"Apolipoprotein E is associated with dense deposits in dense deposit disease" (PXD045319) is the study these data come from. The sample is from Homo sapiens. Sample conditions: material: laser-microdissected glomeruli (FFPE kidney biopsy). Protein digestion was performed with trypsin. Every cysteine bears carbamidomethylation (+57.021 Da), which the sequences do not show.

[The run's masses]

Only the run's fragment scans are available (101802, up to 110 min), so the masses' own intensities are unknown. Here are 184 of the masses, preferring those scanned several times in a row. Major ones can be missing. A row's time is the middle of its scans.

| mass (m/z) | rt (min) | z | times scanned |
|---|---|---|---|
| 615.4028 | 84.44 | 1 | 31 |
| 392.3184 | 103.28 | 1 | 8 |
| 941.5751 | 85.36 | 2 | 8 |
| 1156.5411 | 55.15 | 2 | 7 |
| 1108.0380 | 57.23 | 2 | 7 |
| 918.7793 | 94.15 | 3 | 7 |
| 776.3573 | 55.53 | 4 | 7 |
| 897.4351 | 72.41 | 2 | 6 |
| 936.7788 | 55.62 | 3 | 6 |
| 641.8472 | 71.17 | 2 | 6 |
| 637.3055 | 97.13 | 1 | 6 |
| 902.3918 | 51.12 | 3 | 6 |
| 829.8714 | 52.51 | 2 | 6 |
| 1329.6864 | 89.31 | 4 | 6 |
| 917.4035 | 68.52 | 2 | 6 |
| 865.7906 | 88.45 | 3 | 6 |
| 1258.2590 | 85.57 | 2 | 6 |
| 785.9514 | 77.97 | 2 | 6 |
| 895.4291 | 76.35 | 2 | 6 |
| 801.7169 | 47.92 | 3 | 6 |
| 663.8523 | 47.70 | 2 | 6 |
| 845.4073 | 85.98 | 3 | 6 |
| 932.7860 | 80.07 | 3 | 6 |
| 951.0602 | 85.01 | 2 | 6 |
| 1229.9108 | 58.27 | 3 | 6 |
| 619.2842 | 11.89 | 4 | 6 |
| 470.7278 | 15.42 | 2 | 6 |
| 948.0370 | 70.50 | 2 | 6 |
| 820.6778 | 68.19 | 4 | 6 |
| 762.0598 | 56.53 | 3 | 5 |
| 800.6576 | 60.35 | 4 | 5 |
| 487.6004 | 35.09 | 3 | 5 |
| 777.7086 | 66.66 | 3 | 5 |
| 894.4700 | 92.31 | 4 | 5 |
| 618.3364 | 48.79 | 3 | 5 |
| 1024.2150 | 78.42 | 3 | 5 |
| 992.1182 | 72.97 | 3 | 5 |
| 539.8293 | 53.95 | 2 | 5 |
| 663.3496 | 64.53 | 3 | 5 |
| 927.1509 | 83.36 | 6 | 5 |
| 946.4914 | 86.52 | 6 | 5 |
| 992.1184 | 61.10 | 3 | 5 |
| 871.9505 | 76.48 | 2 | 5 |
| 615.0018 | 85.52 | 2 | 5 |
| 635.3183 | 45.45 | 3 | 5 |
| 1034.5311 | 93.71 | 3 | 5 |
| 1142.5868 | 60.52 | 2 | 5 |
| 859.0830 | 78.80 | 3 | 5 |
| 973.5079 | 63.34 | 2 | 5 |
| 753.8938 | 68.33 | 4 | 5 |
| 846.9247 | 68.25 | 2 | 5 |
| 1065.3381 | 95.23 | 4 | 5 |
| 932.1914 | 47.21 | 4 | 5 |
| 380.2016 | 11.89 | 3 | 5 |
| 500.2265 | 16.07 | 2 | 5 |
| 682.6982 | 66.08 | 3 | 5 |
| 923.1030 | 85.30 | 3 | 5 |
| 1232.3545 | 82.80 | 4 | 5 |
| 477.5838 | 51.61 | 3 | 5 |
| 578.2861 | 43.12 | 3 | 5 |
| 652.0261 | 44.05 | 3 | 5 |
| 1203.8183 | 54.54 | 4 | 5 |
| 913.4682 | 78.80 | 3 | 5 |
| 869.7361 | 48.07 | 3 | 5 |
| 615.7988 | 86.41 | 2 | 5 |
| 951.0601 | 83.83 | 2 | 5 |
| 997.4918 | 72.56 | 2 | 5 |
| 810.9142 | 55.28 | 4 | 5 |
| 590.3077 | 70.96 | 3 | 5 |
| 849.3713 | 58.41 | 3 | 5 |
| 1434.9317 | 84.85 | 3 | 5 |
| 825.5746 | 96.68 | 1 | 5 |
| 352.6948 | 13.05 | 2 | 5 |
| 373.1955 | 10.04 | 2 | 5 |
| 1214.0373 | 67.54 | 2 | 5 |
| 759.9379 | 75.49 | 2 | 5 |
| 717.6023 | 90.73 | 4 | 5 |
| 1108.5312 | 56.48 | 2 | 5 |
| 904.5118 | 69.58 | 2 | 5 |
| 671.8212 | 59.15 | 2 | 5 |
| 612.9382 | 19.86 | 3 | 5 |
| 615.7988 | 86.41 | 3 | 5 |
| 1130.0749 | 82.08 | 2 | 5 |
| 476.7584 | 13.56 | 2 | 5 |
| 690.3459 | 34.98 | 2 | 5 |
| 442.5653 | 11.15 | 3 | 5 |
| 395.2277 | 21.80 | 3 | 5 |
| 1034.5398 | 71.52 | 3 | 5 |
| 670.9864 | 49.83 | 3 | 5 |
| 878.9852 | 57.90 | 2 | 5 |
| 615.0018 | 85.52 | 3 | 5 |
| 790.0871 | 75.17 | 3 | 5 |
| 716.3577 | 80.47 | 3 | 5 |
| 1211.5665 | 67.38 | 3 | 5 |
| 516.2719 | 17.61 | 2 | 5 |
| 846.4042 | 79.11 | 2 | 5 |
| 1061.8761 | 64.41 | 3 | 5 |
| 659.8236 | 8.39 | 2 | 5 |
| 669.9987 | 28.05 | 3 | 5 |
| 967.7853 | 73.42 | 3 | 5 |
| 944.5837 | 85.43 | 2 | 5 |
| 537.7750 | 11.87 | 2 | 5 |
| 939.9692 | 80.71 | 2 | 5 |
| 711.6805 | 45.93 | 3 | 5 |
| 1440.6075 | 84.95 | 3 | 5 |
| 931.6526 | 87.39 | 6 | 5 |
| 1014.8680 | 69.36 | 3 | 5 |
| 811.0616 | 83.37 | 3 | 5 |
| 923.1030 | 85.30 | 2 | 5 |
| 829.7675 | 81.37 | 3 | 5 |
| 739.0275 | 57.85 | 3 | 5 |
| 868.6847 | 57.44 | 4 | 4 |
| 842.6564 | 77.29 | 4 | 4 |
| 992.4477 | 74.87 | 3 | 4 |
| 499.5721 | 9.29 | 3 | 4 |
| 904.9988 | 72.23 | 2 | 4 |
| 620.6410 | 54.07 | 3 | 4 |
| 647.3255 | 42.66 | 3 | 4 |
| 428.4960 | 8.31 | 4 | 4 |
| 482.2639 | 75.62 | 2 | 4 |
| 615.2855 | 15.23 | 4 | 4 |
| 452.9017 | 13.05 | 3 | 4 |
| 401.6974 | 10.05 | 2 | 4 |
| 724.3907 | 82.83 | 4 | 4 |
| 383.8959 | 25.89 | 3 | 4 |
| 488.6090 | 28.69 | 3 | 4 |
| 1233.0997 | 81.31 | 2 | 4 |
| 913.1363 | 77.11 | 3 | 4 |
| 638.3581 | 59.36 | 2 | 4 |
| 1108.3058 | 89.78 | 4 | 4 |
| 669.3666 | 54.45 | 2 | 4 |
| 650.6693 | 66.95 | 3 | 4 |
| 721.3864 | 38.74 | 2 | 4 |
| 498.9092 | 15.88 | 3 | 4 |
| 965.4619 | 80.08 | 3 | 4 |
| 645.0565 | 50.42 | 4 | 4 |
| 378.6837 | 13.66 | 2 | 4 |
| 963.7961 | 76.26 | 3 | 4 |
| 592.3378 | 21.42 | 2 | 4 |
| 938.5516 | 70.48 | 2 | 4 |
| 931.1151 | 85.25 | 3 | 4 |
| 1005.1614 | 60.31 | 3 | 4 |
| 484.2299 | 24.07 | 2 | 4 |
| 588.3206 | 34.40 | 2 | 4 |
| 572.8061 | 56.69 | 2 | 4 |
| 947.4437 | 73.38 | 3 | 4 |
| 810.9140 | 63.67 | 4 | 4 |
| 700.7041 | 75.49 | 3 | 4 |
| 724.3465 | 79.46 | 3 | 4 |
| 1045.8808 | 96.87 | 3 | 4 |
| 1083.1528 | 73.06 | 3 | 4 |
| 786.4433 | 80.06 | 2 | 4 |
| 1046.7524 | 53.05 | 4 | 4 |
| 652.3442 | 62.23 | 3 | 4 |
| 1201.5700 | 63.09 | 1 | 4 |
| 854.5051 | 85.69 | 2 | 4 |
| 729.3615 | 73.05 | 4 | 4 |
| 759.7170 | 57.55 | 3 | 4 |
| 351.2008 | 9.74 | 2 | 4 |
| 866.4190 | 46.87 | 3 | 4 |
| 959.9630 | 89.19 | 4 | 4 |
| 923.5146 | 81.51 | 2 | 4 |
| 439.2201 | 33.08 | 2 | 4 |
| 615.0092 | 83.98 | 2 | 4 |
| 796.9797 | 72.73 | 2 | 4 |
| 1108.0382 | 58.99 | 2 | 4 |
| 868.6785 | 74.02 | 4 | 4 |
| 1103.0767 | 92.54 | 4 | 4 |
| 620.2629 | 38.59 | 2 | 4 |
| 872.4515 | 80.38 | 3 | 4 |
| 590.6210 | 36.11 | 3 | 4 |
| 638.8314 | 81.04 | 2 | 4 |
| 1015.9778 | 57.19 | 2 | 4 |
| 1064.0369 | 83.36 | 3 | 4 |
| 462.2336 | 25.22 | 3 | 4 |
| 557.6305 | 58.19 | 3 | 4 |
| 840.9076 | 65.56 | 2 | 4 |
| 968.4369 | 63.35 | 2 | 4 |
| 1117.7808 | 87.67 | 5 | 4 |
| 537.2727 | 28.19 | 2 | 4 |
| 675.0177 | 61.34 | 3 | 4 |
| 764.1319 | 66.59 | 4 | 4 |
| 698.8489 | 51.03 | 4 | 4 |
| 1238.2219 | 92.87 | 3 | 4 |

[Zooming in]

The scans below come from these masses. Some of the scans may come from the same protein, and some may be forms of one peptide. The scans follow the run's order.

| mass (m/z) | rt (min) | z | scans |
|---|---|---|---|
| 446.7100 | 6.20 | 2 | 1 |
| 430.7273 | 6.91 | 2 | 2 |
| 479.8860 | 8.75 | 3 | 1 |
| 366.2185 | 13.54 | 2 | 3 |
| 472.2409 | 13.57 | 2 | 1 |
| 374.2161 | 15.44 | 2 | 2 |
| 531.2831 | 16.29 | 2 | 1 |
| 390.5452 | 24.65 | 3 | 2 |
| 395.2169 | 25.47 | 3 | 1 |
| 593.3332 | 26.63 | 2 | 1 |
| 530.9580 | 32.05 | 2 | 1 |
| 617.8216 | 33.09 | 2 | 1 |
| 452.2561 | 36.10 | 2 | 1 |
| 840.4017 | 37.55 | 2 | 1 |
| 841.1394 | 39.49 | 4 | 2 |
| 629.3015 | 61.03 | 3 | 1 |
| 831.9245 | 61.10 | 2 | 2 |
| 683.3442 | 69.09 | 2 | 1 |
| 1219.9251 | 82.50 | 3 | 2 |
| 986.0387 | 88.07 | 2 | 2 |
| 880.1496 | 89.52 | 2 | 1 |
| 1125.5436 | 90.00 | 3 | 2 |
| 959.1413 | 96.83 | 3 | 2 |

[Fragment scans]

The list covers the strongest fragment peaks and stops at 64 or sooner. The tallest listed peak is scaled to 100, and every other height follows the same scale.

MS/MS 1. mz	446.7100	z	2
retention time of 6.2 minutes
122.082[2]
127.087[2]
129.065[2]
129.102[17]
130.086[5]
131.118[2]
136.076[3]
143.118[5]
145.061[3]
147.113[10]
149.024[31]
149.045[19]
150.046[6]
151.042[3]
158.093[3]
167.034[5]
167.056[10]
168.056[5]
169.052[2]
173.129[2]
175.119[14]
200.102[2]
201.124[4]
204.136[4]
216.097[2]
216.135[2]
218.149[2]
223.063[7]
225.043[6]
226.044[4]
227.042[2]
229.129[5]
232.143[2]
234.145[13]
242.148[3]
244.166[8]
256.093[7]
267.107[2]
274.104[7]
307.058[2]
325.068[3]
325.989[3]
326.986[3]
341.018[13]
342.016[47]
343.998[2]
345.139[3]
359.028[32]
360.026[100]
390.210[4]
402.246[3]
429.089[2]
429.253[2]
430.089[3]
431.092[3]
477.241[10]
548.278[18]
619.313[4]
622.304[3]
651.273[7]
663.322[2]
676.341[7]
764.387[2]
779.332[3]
Fragment ions: 175.12 (y1) | 232.14 (y2) | 390.21 (y4) | 477.24 (y5) | 548.28 (y6) | 619.31 (y7) | 676.34 (y8) | 274.10 (b3) | 345.14 (b4) | 158.09 (y1-17) | 256.09 (b3-18)
Rank 1: [Acetyl]-SSGAASGTGR
Estimated confidence: secure

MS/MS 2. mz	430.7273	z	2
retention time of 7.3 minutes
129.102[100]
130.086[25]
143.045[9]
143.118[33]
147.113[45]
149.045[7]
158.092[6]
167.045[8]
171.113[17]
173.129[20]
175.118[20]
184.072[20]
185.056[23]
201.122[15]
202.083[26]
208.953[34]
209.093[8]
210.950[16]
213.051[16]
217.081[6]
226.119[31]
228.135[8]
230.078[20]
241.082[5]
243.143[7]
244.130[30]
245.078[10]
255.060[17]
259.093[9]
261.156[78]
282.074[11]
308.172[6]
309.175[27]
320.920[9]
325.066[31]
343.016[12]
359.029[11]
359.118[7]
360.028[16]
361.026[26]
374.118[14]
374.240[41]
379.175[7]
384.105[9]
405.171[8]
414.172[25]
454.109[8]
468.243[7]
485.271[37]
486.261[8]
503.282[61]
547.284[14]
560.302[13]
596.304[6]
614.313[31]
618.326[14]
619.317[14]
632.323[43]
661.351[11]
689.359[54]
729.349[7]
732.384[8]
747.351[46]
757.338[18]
Fragment ions: 147.11 (y1) | 374.24 (y4) | 503.28 (y5) | 560.30 (y6) | 661.35 (y7) | 732.38 (y8) | 129.10 (y1-18) | 130.09 (y1-17) | 485.27 (y5-18) | 243.14 (y5-18(2+))
Rank 1: QATGEVAGK
Estimated confidence: secure

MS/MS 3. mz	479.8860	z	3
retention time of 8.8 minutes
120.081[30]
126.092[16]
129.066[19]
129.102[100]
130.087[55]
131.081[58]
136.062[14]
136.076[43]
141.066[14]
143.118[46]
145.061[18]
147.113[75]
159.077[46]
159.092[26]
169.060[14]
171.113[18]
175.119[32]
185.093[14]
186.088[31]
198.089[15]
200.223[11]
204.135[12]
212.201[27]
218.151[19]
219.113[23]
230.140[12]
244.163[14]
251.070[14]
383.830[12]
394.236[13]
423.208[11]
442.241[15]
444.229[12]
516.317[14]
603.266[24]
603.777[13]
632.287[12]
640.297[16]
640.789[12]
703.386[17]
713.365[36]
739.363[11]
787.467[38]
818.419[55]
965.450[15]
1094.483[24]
Fragment ions: 147.11 (y1) | 218.15 (y2) | 703.39 (y6) | 818.42 (y7) | 965.45 (y8) | 1094.48 (y9) | 640.30 (y11(2+)) | 159.08 (b2) | 129.10 (y1-18) | 130.09 (y1-17) | 603.27 (y10-17(2+)) | 141.07 (b2-18) | 198.09 (b3-18) | 131.08 (a2) | 159.09 (imm(W))
Rank 1: ASGQEM[Oxidation]N[Deamidated]GKNWAK
Estimated confidence: secure

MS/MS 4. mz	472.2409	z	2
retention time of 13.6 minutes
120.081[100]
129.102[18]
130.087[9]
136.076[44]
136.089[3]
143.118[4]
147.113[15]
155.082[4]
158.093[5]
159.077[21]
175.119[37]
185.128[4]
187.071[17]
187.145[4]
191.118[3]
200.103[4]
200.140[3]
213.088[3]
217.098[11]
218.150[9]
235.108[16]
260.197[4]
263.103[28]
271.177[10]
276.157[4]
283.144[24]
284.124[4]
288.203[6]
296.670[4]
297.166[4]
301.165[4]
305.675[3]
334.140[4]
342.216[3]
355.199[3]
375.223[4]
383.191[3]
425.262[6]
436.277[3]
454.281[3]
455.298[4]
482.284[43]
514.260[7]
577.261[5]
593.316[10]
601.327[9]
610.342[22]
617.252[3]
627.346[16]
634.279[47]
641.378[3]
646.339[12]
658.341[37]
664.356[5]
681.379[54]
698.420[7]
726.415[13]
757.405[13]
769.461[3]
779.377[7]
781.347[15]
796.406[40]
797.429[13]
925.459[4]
Fragment ions: 175.12 (y1) | 288.20 (y2) | 425.26 (y3) | 482.28 (y4) | 610.34 (y5) | 305.68 (y5(2+)) | 681.38 (y6) | 796.41 (y7) | 263.10 (b2) | 334.14 (b3) | 158.09 (y1-17) | 271.18 (y2-17) | 593.32 (y5-17) | 664.36 (y6-17) | 779.38 (y7-17) | 235.11 (a2) | 159.08 (internal DA-28) | 187.07 (internal DA) | 200.10 (internal AQ) | 120.08 (imm(F))
Rank 1: FDAQGHLR
Estimated confidence: secure

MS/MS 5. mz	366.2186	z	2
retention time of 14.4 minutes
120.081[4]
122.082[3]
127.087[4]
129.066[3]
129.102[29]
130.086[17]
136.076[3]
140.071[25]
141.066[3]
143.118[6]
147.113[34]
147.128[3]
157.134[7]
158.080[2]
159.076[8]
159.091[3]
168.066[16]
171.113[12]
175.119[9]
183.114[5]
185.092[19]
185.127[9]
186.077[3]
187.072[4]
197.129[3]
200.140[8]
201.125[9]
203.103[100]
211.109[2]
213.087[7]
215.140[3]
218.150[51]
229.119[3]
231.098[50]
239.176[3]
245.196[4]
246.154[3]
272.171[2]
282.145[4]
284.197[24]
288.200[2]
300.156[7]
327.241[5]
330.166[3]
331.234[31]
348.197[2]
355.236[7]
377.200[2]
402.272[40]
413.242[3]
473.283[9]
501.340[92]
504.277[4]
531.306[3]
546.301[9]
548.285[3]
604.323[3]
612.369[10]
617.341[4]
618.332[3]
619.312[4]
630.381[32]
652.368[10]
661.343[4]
Fragment ions: 147.11 (y1) | 218.15 (y2) | 331.23 (y3) | 402.27 (y4) | 501.34 (y5) | 630.38 (y6) | 231.10 (b2) | 330.17 (b3) | 129.10 (y1-18) | 130.09 (y1-17) | 200.14 (y2-18) | 201.13 (y2-17) | 612.37 (y6-18) | 213.09 (b2-18) | 203.10 (a2) | 143.12 (internal VA-28) | 157.13 (internal AL-28) | 171.11 (internal VA) | 185.13 (internal AL) | 211.11 (internal EV-18) | 229.12 (internal EV) | 282.15 (internal EVA-18) | 284.20 (internal VAL) | 300.16 (internal EVA) | 355.24 (internal VALA) | 413.24 (internal EVAL)
Rank 1: TEVALAK
Estimated confidence: secure

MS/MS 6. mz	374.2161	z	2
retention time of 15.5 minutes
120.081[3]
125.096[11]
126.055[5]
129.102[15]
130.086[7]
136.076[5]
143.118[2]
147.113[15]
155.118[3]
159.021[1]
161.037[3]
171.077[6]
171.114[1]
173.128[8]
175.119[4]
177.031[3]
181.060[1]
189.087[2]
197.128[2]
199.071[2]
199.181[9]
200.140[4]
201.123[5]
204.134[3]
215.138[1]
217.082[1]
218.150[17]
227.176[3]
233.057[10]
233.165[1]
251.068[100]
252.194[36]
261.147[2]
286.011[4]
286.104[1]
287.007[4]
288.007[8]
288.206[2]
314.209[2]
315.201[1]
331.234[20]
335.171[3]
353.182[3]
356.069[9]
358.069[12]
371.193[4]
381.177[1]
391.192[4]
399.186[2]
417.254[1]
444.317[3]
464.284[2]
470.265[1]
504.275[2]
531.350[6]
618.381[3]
Fragment ions: 147.11 (y1) | 218.15 (y2) | 331.23 (y3) | 444.32 (y4) | 531.35 (y5) | 618.38 (y6) | 217.08 (b2) | 129.10 (y1-18) | 130.09 (y1-17) | 200.14 (y2-18) | 201.12 (y2-17) | 314.21 (y3-17) | 199.07 (b2-18) | 286.10 (b3-18) | 399.19 (b4-18) | 189.09 (a2)
Rank 1: ESSILAK
Estimated confidence: secure

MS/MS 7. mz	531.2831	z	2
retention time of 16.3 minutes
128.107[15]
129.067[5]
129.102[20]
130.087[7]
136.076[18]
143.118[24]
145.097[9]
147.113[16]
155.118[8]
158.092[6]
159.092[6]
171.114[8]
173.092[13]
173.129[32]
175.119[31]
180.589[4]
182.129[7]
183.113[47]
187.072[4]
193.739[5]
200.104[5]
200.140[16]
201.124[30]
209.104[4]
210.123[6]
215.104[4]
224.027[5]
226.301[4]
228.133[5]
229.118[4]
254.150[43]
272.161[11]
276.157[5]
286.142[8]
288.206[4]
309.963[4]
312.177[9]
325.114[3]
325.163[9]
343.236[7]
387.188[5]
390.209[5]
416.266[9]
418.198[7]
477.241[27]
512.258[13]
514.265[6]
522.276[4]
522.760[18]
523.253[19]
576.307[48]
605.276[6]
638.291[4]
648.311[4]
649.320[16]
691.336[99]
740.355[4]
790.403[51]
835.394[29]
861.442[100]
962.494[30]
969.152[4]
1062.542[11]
Fragment ions: 175.12 (y1) | 390.21 (y3) | 477.24 (y4) | 576.31 (y5) | 691.34 (y6) | 790.40 (y7) | 861.44 (y8) | 962.49 (y9) | 201.12 (b2) | 272.16 (b3) | 158.09 (y1-17) | 183.11 (b2-18) | 254.15 (b3-18) | 173.13 (a2) | 522.28 (precursor-18(2+)) | 143.12 (internal AV-28) | 145.10 (internal TA-28) | 171.11 (internal AV) | 173.09 (internal TA) | 215.10 (internal VD) | 286.14 (internal AVD) | 387.19 (internal TAVD)
Rank 1: VTAVDVSTNR
Estimated confidence: secure

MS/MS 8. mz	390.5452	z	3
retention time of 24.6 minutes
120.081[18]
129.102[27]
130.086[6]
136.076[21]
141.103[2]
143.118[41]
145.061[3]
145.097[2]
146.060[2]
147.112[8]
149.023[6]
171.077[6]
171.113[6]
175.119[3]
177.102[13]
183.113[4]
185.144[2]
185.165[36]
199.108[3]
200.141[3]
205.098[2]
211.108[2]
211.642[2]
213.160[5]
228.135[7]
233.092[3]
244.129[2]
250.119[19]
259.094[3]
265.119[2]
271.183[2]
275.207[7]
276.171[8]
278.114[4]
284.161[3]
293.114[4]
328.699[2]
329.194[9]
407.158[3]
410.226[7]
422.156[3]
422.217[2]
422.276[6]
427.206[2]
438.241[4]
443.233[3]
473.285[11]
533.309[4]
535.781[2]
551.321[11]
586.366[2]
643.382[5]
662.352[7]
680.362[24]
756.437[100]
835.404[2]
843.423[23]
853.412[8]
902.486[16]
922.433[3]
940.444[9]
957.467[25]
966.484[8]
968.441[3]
Fragment ions: 147.11 (y1) | 275.21 (y2) | 422.28 (y3) | 211.64 (y3(2+)) | 551.32 (y4) | 680.36 (y5) | 843.42 (y6) | 422.22 (y6(2+)) | 957.47 (y7) | 535.78 (y8(2+)) | 213.16 (b2) | 129.10 (y1-18) | 130.09 (y1-17) | 533.31 (y4-18) | 662.35 (y5-18) | 940.44 (y7-17) | 185.17 (a2) | 407.16 (internal NYE) | 422.16 (internal YEE) | 120.08 (imm(F)) | 136.08 (imm(Y))
Rank 1: VINYEEFKK
Estimated confidence: secure

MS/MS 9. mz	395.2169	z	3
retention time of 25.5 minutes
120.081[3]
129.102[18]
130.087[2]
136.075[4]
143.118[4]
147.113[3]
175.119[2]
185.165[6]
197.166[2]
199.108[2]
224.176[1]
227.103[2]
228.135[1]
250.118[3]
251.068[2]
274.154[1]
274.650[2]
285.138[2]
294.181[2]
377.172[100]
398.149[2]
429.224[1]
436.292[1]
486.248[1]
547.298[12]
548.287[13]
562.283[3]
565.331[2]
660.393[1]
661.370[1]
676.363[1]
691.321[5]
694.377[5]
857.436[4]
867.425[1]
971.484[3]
Compared with scan 8, this peptide measures about 14.02 Da heavier. The peaks in common include that scan's y1. Shifted by that mass, divided by the ion's charge: scan 8's y3 to 436.29, y4 to 565.33, y5 to 694.38, y6 to 857.44, y6(2+) to 429.22.
Fragment ions: 147.11 (y1) | 436.29 (y3) | 565.33 (y4) | 694.38 (y5) | 857.44 (y6) | 429.22 (y6(2+)) | 971.48 (y7) | 486.25 (y7(2+)) | 129.10 (y1-18) | 130.09 (y1-17) | 676.36 (y5-18) | 185.17 (a2) | 120.08 (imm(F)) | 136.08 (imm(Y))
Rank 1: VINYEEFK[Methyl]K
Estimated confidence: favoured

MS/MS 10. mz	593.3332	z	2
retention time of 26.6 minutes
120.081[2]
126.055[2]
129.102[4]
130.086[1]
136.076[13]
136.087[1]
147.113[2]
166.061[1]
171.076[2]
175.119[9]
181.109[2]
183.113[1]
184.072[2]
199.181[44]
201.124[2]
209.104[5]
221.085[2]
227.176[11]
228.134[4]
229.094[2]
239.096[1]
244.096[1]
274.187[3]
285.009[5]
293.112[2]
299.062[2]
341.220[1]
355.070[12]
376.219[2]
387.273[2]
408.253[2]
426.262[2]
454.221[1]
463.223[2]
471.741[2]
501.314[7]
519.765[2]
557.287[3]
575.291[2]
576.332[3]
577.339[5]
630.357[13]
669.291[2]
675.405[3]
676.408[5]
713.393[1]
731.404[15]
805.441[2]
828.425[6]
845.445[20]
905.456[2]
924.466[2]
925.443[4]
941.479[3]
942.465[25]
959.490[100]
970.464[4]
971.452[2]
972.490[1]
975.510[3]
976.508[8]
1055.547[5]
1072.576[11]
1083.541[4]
Fragment ions: 175.12 (y1) | 274.19 (y2) | 387.27 (y3) | 501.31 (y4) | 630.36 (y5) | 731.40 (y6) | 845.45 (y7) | 959.49 (y8) | 1072.58 (y9) | 227.18 (b2) | 341.22 (b3) | 713.39 (y6-18) | 828.43 (y7-17) | 941.48 (y8-18) | 942.47 (y8-17) | 471.74 (y8-17(2+)) | 1055.55 (y9-17) | 199.18 (a2) | 228.13 (internal IN) | 229.09 (internal NN)
Rank 1: IINNTENLVR
Estimated confidence: secure

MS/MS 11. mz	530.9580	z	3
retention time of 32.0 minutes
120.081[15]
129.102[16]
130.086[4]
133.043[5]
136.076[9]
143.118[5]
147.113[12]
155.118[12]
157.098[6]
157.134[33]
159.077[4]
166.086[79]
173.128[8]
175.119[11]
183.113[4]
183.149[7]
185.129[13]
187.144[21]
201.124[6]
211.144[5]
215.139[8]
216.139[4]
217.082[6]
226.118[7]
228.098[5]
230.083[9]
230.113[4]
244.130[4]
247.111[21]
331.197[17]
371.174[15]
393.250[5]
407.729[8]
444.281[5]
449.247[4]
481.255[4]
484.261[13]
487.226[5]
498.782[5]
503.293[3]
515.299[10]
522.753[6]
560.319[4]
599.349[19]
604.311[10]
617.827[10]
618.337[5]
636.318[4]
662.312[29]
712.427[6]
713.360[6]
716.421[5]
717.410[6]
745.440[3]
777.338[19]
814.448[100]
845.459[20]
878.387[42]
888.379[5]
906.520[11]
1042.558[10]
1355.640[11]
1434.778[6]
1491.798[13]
Fragment ions: 147.11 (y1) | 599.35 (y7) | 712.43 (y8) | 906.52 (y10) | 503.29 (y11(2+)) | 560.32 (y12(2+)) | 617.83 (y13(2+)) | 1434.78 (y15) | 1491.80 (y16) | 157.10 (b2) | 244.13 (b3) | 130.09 (y1-17) | 226.12 (b3-18) | 129.10 (a2)
Rank 1: VGSLDNVGHLPAGGAVK
Estimated confidence: secure

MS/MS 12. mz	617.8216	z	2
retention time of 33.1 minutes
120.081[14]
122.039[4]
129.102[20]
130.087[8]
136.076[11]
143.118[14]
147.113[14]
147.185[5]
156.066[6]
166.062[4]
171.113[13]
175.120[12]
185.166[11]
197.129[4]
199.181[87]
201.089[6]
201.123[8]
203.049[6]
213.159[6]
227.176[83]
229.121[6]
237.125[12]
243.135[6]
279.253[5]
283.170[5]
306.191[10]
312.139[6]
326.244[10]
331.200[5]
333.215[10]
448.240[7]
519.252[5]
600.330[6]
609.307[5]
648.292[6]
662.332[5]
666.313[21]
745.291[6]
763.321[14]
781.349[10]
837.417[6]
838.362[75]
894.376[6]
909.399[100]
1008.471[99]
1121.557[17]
Fragment ions: 147.11 (y1) | 333.22 (y3) | 448.24 (y4) | 666.31 (y6) | 781.35 (y7) | 838.36 (y8) | 909.40 (y9) | 1008.47 (y10) | 1121.56 (y11) | 227.18 (b2) | 326.24 (b3) | 129.10 (y1-18) | 130.09 (y1-17) | 763.32 (y7-18) | 199.18 (a2) | 609.31 (precursor-17(2+)) | 143.12 (internal VA-28) | 171.11 (internal VA) | 185.17 (internal LV-28) | 213.16 (internal LV)
Rank 1: ILVAGDSMDSVK
Estimated confidence: secure

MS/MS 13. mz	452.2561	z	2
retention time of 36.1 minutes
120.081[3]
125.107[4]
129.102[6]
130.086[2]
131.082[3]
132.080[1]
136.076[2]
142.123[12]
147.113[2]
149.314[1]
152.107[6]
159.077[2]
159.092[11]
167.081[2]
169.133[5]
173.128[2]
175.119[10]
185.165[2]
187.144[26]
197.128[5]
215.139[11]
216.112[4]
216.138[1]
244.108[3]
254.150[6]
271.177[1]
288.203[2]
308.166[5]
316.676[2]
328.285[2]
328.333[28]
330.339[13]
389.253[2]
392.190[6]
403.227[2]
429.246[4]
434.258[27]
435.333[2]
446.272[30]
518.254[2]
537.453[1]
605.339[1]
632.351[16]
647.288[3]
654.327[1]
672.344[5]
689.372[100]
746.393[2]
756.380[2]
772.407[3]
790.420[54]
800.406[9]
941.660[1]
Fragment ions: 175.12 (y1) | 288.20 (y2) | 389.25 (y3) | 446.27 (y4) | 632.35 (y5) | 316.68 (y5(2+)) | 689.37 (y6) | 790.42 (y7) | 215.14 (b2) | 271.18 (y2-17) | 429.25 (y4-17) | 308.17 (y5-17(2+)) | 672.34 (y6-17) | 772.41 (y7-18) | 197.13 (b2-18) | 254.15 (b3-18) | 187.14 (a2) | 131.08 (internal TG-28) | 159.08 (internal TG) | 216.11 (internal GW-28) | 244.11 (internal GW) | 159.09 (imm(W))
Rank 1: LTGWGTLR
Estimated confidence: secure

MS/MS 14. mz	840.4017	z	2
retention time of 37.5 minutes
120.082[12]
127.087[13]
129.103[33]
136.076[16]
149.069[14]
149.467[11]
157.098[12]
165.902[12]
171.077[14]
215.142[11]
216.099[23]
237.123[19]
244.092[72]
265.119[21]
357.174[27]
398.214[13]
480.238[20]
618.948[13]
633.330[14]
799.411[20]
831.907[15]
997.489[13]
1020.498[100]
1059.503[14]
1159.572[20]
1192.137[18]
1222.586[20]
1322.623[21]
Fragment ions: 1222.59 (y10) | 244.09 (b2) | 357.17 (b3) | 216.10 (a2) | 120.08 (imm(F)) | 136.08 (imm(Y))
Rank 1: NEITGHTYKFPCGR
Estimated confidence: uncertain

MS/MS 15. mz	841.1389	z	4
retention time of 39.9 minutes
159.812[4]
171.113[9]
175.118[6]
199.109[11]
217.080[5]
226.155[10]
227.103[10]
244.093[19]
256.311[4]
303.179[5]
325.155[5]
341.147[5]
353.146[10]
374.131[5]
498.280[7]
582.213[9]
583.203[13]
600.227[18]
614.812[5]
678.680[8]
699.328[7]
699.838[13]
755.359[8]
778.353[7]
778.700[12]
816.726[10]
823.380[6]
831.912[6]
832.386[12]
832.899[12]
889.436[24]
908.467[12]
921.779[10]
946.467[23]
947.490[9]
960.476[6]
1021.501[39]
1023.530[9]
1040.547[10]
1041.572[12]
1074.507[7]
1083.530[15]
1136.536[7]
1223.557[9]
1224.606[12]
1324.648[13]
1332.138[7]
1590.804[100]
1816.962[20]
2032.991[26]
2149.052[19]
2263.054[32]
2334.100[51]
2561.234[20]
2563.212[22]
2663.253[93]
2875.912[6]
Fragment ions: 175.12 (y1) | 498.28 (y4) | 889.44 (y7) | 946.47 (y8) | 1083.53 (y9) | 1590.80 (y14) | 908.47 (y16(2+)) | 2032.99 (y18) | 1074.51 (y19(2+)) | 2263.05 (y20) | 2334.10 (y21) | 778.70 (y21(3+)) | 1223.56 (y22-17(2+))
Rank 1: VGDKLPECEADDGCPKPPEIAHGYVEHSVR
Estimated confidence: probable

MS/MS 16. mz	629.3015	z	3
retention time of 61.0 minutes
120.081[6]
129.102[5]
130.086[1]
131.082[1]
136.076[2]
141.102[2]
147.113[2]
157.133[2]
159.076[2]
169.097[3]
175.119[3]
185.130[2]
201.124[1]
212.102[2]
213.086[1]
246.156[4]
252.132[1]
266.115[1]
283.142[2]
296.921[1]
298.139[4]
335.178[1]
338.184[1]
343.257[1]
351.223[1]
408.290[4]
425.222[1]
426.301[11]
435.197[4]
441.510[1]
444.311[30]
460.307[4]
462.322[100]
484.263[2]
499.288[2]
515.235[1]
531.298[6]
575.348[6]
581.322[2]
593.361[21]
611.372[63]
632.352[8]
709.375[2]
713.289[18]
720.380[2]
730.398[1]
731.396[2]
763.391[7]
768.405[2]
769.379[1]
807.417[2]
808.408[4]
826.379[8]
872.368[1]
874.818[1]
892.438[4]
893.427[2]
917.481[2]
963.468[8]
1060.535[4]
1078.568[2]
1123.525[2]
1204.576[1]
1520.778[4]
Fragment ions: 175.12 (y1) | 531.30 (y4) | 632.35 (y5) | 763.39 (y6) | 892.44 (y7) | 963.47 (y8) | 1060.54 (y9) | 435.20 (b3) | 713.29 (b5) | 826.38 (b6) | 1123.53 (b9) | 136.08 (imm(Y))
Rank 1: YRN[Deamidated]YDIPAEMTGLWR
Estimated confidence: probable

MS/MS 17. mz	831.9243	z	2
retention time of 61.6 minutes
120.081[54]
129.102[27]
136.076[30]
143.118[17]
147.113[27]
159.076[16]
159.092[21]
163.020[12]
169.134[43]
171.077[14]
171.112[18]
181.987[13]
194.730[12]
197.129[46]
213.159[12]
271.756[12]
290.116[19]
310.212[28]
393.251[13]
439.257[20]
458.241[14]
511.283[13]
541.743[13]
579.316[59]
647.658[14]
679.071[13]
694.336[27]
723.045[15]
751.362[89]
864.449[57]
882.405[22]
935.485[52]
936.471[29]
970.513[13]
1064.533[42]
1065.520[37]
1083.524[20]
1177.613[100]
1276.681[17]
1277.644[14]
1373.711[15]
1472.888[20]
Fragment ions: none
Rank 1: none found

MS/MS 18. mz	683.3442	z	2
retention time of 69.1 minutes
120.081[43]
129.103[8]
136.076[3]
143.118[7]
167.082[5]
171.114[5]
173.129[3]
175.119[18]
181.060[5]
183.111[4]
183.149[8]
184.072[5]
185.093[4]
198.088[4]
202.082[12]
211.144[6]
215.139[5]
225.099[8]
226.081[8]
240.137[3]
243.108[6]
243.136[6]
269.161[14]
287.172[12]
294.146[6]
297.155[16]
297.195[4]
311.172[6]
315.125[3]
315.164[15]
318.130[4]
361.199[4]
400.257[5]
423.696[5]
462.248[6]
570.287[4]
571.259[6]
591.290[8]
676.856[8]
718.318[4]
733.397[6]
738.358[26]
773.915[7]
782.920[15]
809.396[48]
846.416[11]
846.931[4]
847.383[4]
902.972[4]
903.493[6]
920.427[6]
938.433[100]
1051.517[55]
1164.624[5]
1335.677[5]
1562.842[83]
Fragment ions: 175.12 (y1) | 361.20 (y2) | 462.25 (y3) | 591.29 (y4) | 738.36 (y5) | 809.40 (y6) | 938.43 (y7) | 1051.52 (y8) | 202.08 (b3) | 315.16 (b4) | 920.43 (y7-18) | 184.07 (b3-18) | 297.16 (b4-18) | 287.17 (a4) | 215.14 (internal IE-28) | 243.14 (internal IE) | 120.08 (imm(F))
Rank 1: GGSLIEAFETWR
Estimated confidence: secure

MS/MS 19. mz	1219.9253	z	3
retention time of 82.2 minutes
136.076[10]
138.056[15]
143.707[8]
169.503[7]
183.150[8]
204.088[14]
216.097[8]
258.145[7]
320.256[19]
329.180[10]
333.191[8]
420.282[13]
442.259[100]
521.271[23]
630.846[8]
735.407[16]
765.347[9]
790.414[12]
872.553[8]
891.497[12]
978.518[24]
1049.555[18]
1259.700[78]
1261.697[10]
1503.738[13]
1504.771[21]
Fragment ions: 333.19 (y2) | 521.27 (y4) | 735.41 (y6) | 891.50 (y8) | 978.52 (y9) | 1049.56 (y10) | 1259.70 (y12) | 216.10 (b2) | 329.18 (b3) | 790.41 (b7) | 258.15 (internal GVT) | 136.08 (imm(Y))
Rank 1: NTIFTNVAETSDGGVYWEGIDEPLASGVTITSWK
Estimated confidence: probable

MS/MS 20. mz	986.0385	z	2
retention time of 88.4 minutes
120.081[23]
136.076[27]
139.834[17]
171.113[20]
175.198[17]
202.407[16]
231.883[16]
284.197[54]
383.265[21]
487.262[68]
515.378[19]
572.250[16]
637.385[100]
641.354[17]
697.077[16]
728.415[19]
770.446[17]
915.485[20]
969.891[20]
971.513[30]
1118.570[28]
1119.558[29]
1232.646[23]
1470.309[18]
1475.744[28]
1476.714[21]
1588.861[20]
Fragment ions: 487.26 (y4) | 728.42 (y6) | 971.51 (y8) | 1118.57 (y9) | 1475.74 (y12) | 171.11 (b2) | 284.20 (b3) | 383.27 (b4) | 120.08 (imm(F))
Rank 1: AVIVIQ[Deamidated]DIFGWQLPNTR
Estimated confidence: outside chance
Runners-up: AVIVIQDIFGWQ[Deamidated]LPNTR (outside chance)
Same sequence; the site is what is uncertain.

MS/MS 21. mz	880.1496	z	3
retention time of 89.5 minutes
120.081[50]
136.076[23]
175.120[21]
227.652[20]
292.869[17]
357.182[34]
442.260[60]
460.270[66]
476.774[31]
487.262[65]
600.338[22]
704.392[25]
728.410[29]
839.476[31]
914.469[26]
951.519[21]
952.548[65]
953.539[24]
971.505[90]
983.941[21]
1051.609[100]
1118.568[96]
Fragment ions: none
Rank 1: no confident match

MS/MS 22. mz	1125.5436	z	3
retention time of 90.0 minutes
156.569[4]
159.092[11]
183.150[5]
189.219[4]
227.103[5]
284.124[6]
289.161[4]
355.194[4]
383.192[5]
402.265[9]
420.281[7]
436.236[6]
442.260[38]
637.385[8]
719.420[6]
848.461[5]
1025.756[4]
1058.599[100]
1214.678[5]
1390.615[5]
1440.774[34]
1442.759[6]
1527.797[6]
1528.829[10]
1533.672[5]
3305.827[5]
Fragment ions: 289.16 (y3) | 436.24 (y4) | 719.42 (y7) | 848.46 (y8) | 1058.60 (y10) | 1214.68 (y12) | 1440.77 (y14) | 1527.80 (y15) | 1390.62 (b12) | 227.10 (internal PE) | 284.12 (internal PEG) | 383.19 (internal PEGV) | 159.09 (imm(W))
Rank 1: FCTPASQCPIIDAAWESPEGVPIEGIIFGGR
Estimated confidence: probable

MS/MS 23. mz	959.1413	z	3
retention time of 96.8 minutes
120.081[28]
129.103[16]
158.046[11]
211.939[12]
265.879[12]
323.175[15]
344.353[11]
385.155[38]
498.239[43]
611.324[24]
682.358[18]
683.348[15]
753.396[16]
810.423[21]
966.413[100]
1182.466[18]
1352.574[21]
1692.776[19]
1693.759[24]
Fragment ions: 966.41 (y8) | 1182.47 (y10) | 1352.57 (y12) | 1692.78 (y16) | 385.16 (b3) | 498.24 (b4) | 611.32 (b5) | 682.36 (b6) | 753.40 (b7) | 810.42 (b8) | 120.08 (imm(F))
Rank 1: CLQ[Ammonia-loss]ILAAGLFLPGSVGITDPCESGNFR
Estimated confidence: uncertain

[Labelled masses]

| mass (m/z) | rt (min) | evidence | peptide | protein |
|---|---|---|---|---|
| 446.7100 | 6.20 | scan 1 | [Acetyl]-SSGAASGTGR | RRAS |
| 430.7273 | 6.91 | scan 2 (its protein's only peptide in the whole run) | QATGEVAGK | FRMPD3 (rests on one peptide) |
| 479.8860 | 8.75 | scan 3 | ASGQEM[Oxidation]N[Deamidated]GKNWAK | TPPP3 |
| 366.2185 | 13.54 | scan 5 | TEVALAK | MAP4 |
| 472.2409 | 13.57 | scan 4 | FDAQGHLR | PCK1 |
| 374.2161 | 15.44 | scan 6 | ESSILAK | AP2A1 (or a close relative) |
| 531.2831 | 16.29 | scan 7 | VTAVDVSTNR | HSPA12B |
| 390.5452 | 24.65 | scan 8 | VINYEEFKK | TPPP3 |
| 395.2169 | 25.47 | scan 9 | VINYEEFK[Methyl]K (uncertain) | TPPP3, if the peptide is right |
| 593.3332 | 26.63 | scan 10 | IINNTENLVR | PSAT1 |
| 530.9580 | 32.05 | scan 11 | VGSLDNVGHLPAGGAVK | MAP4 |
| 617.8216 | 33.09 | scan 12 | ILVAGDSMDSVK | AP2A1 |
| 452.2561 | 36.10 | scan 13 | LTGWGTLR | TINAG |
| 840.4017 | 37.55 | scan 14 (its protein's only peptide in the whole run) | NEITGHTYKFPCGR (uncertain) | DENND5A, if the peptide is right (rests on one peptide) |
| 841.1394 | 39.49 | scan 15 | VGDKLPECEADDGCPKPPEIAHGYVEHSVR | HP |
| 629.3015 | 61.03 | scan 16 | YRN[Deamidated]YDIPAEMTGLWR | CLIC5 |
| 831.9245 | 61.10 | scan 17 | unknown | - |
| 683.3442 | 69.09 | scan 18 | GGSLIEAFETWR | DPYS |
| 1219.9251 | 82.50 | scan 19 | NTIFTNVAETSDGGVYWEGIDEPLASGVTITSWK | PCK1 |
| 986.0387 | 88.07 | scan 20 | AVIVIQ[Deamidated]DIFGWQLPNTR (only a guess) | CMBL, if the peptide is right |
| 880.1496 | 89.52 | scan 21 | unknown | - |
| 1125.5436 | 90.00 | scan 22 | FCTPASQCPIIDAAWESPEGVPIEGIIFGGR | PCK1 |
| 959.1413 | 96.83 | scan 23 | CLQ[Ammonia-loss]ILAAGLFLPGSVGITDPCESGNFR (only a guess) | ILF2, if the peptide is right |

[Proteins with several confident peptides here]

- Scans 3 and 8: 2 peptides of Tubulin polymerization-promoting protein family member 3 (TPPP3, Q9BW30). These scans cover residues 25-37 and 69-77 of its 176 residues. Scan 9 may belong here too.
- Scans 4, 19 and 22: 3 peptides of Phosphoenolpyruvate carboxykinase, cytosolic [GTP] (PCK1, P35558). These scans cover residues 317-324, 354-387 and 406-436 of its 622 residues.
- Scans 5 and 11: 2 peptides of Microtubule-associated protein 4 (MAP4, P27816). These scans cover residues 270-276 and 1071-1087 of its 1152 residues.
- Scans 6 and 12: 2 peptides of AP-2 complex subunit alpha-1 (AP2A1, O95782). These scans cover residues 154-165 and 609-615 of its 977 residues. 1 of the peptides could also come from a close relative.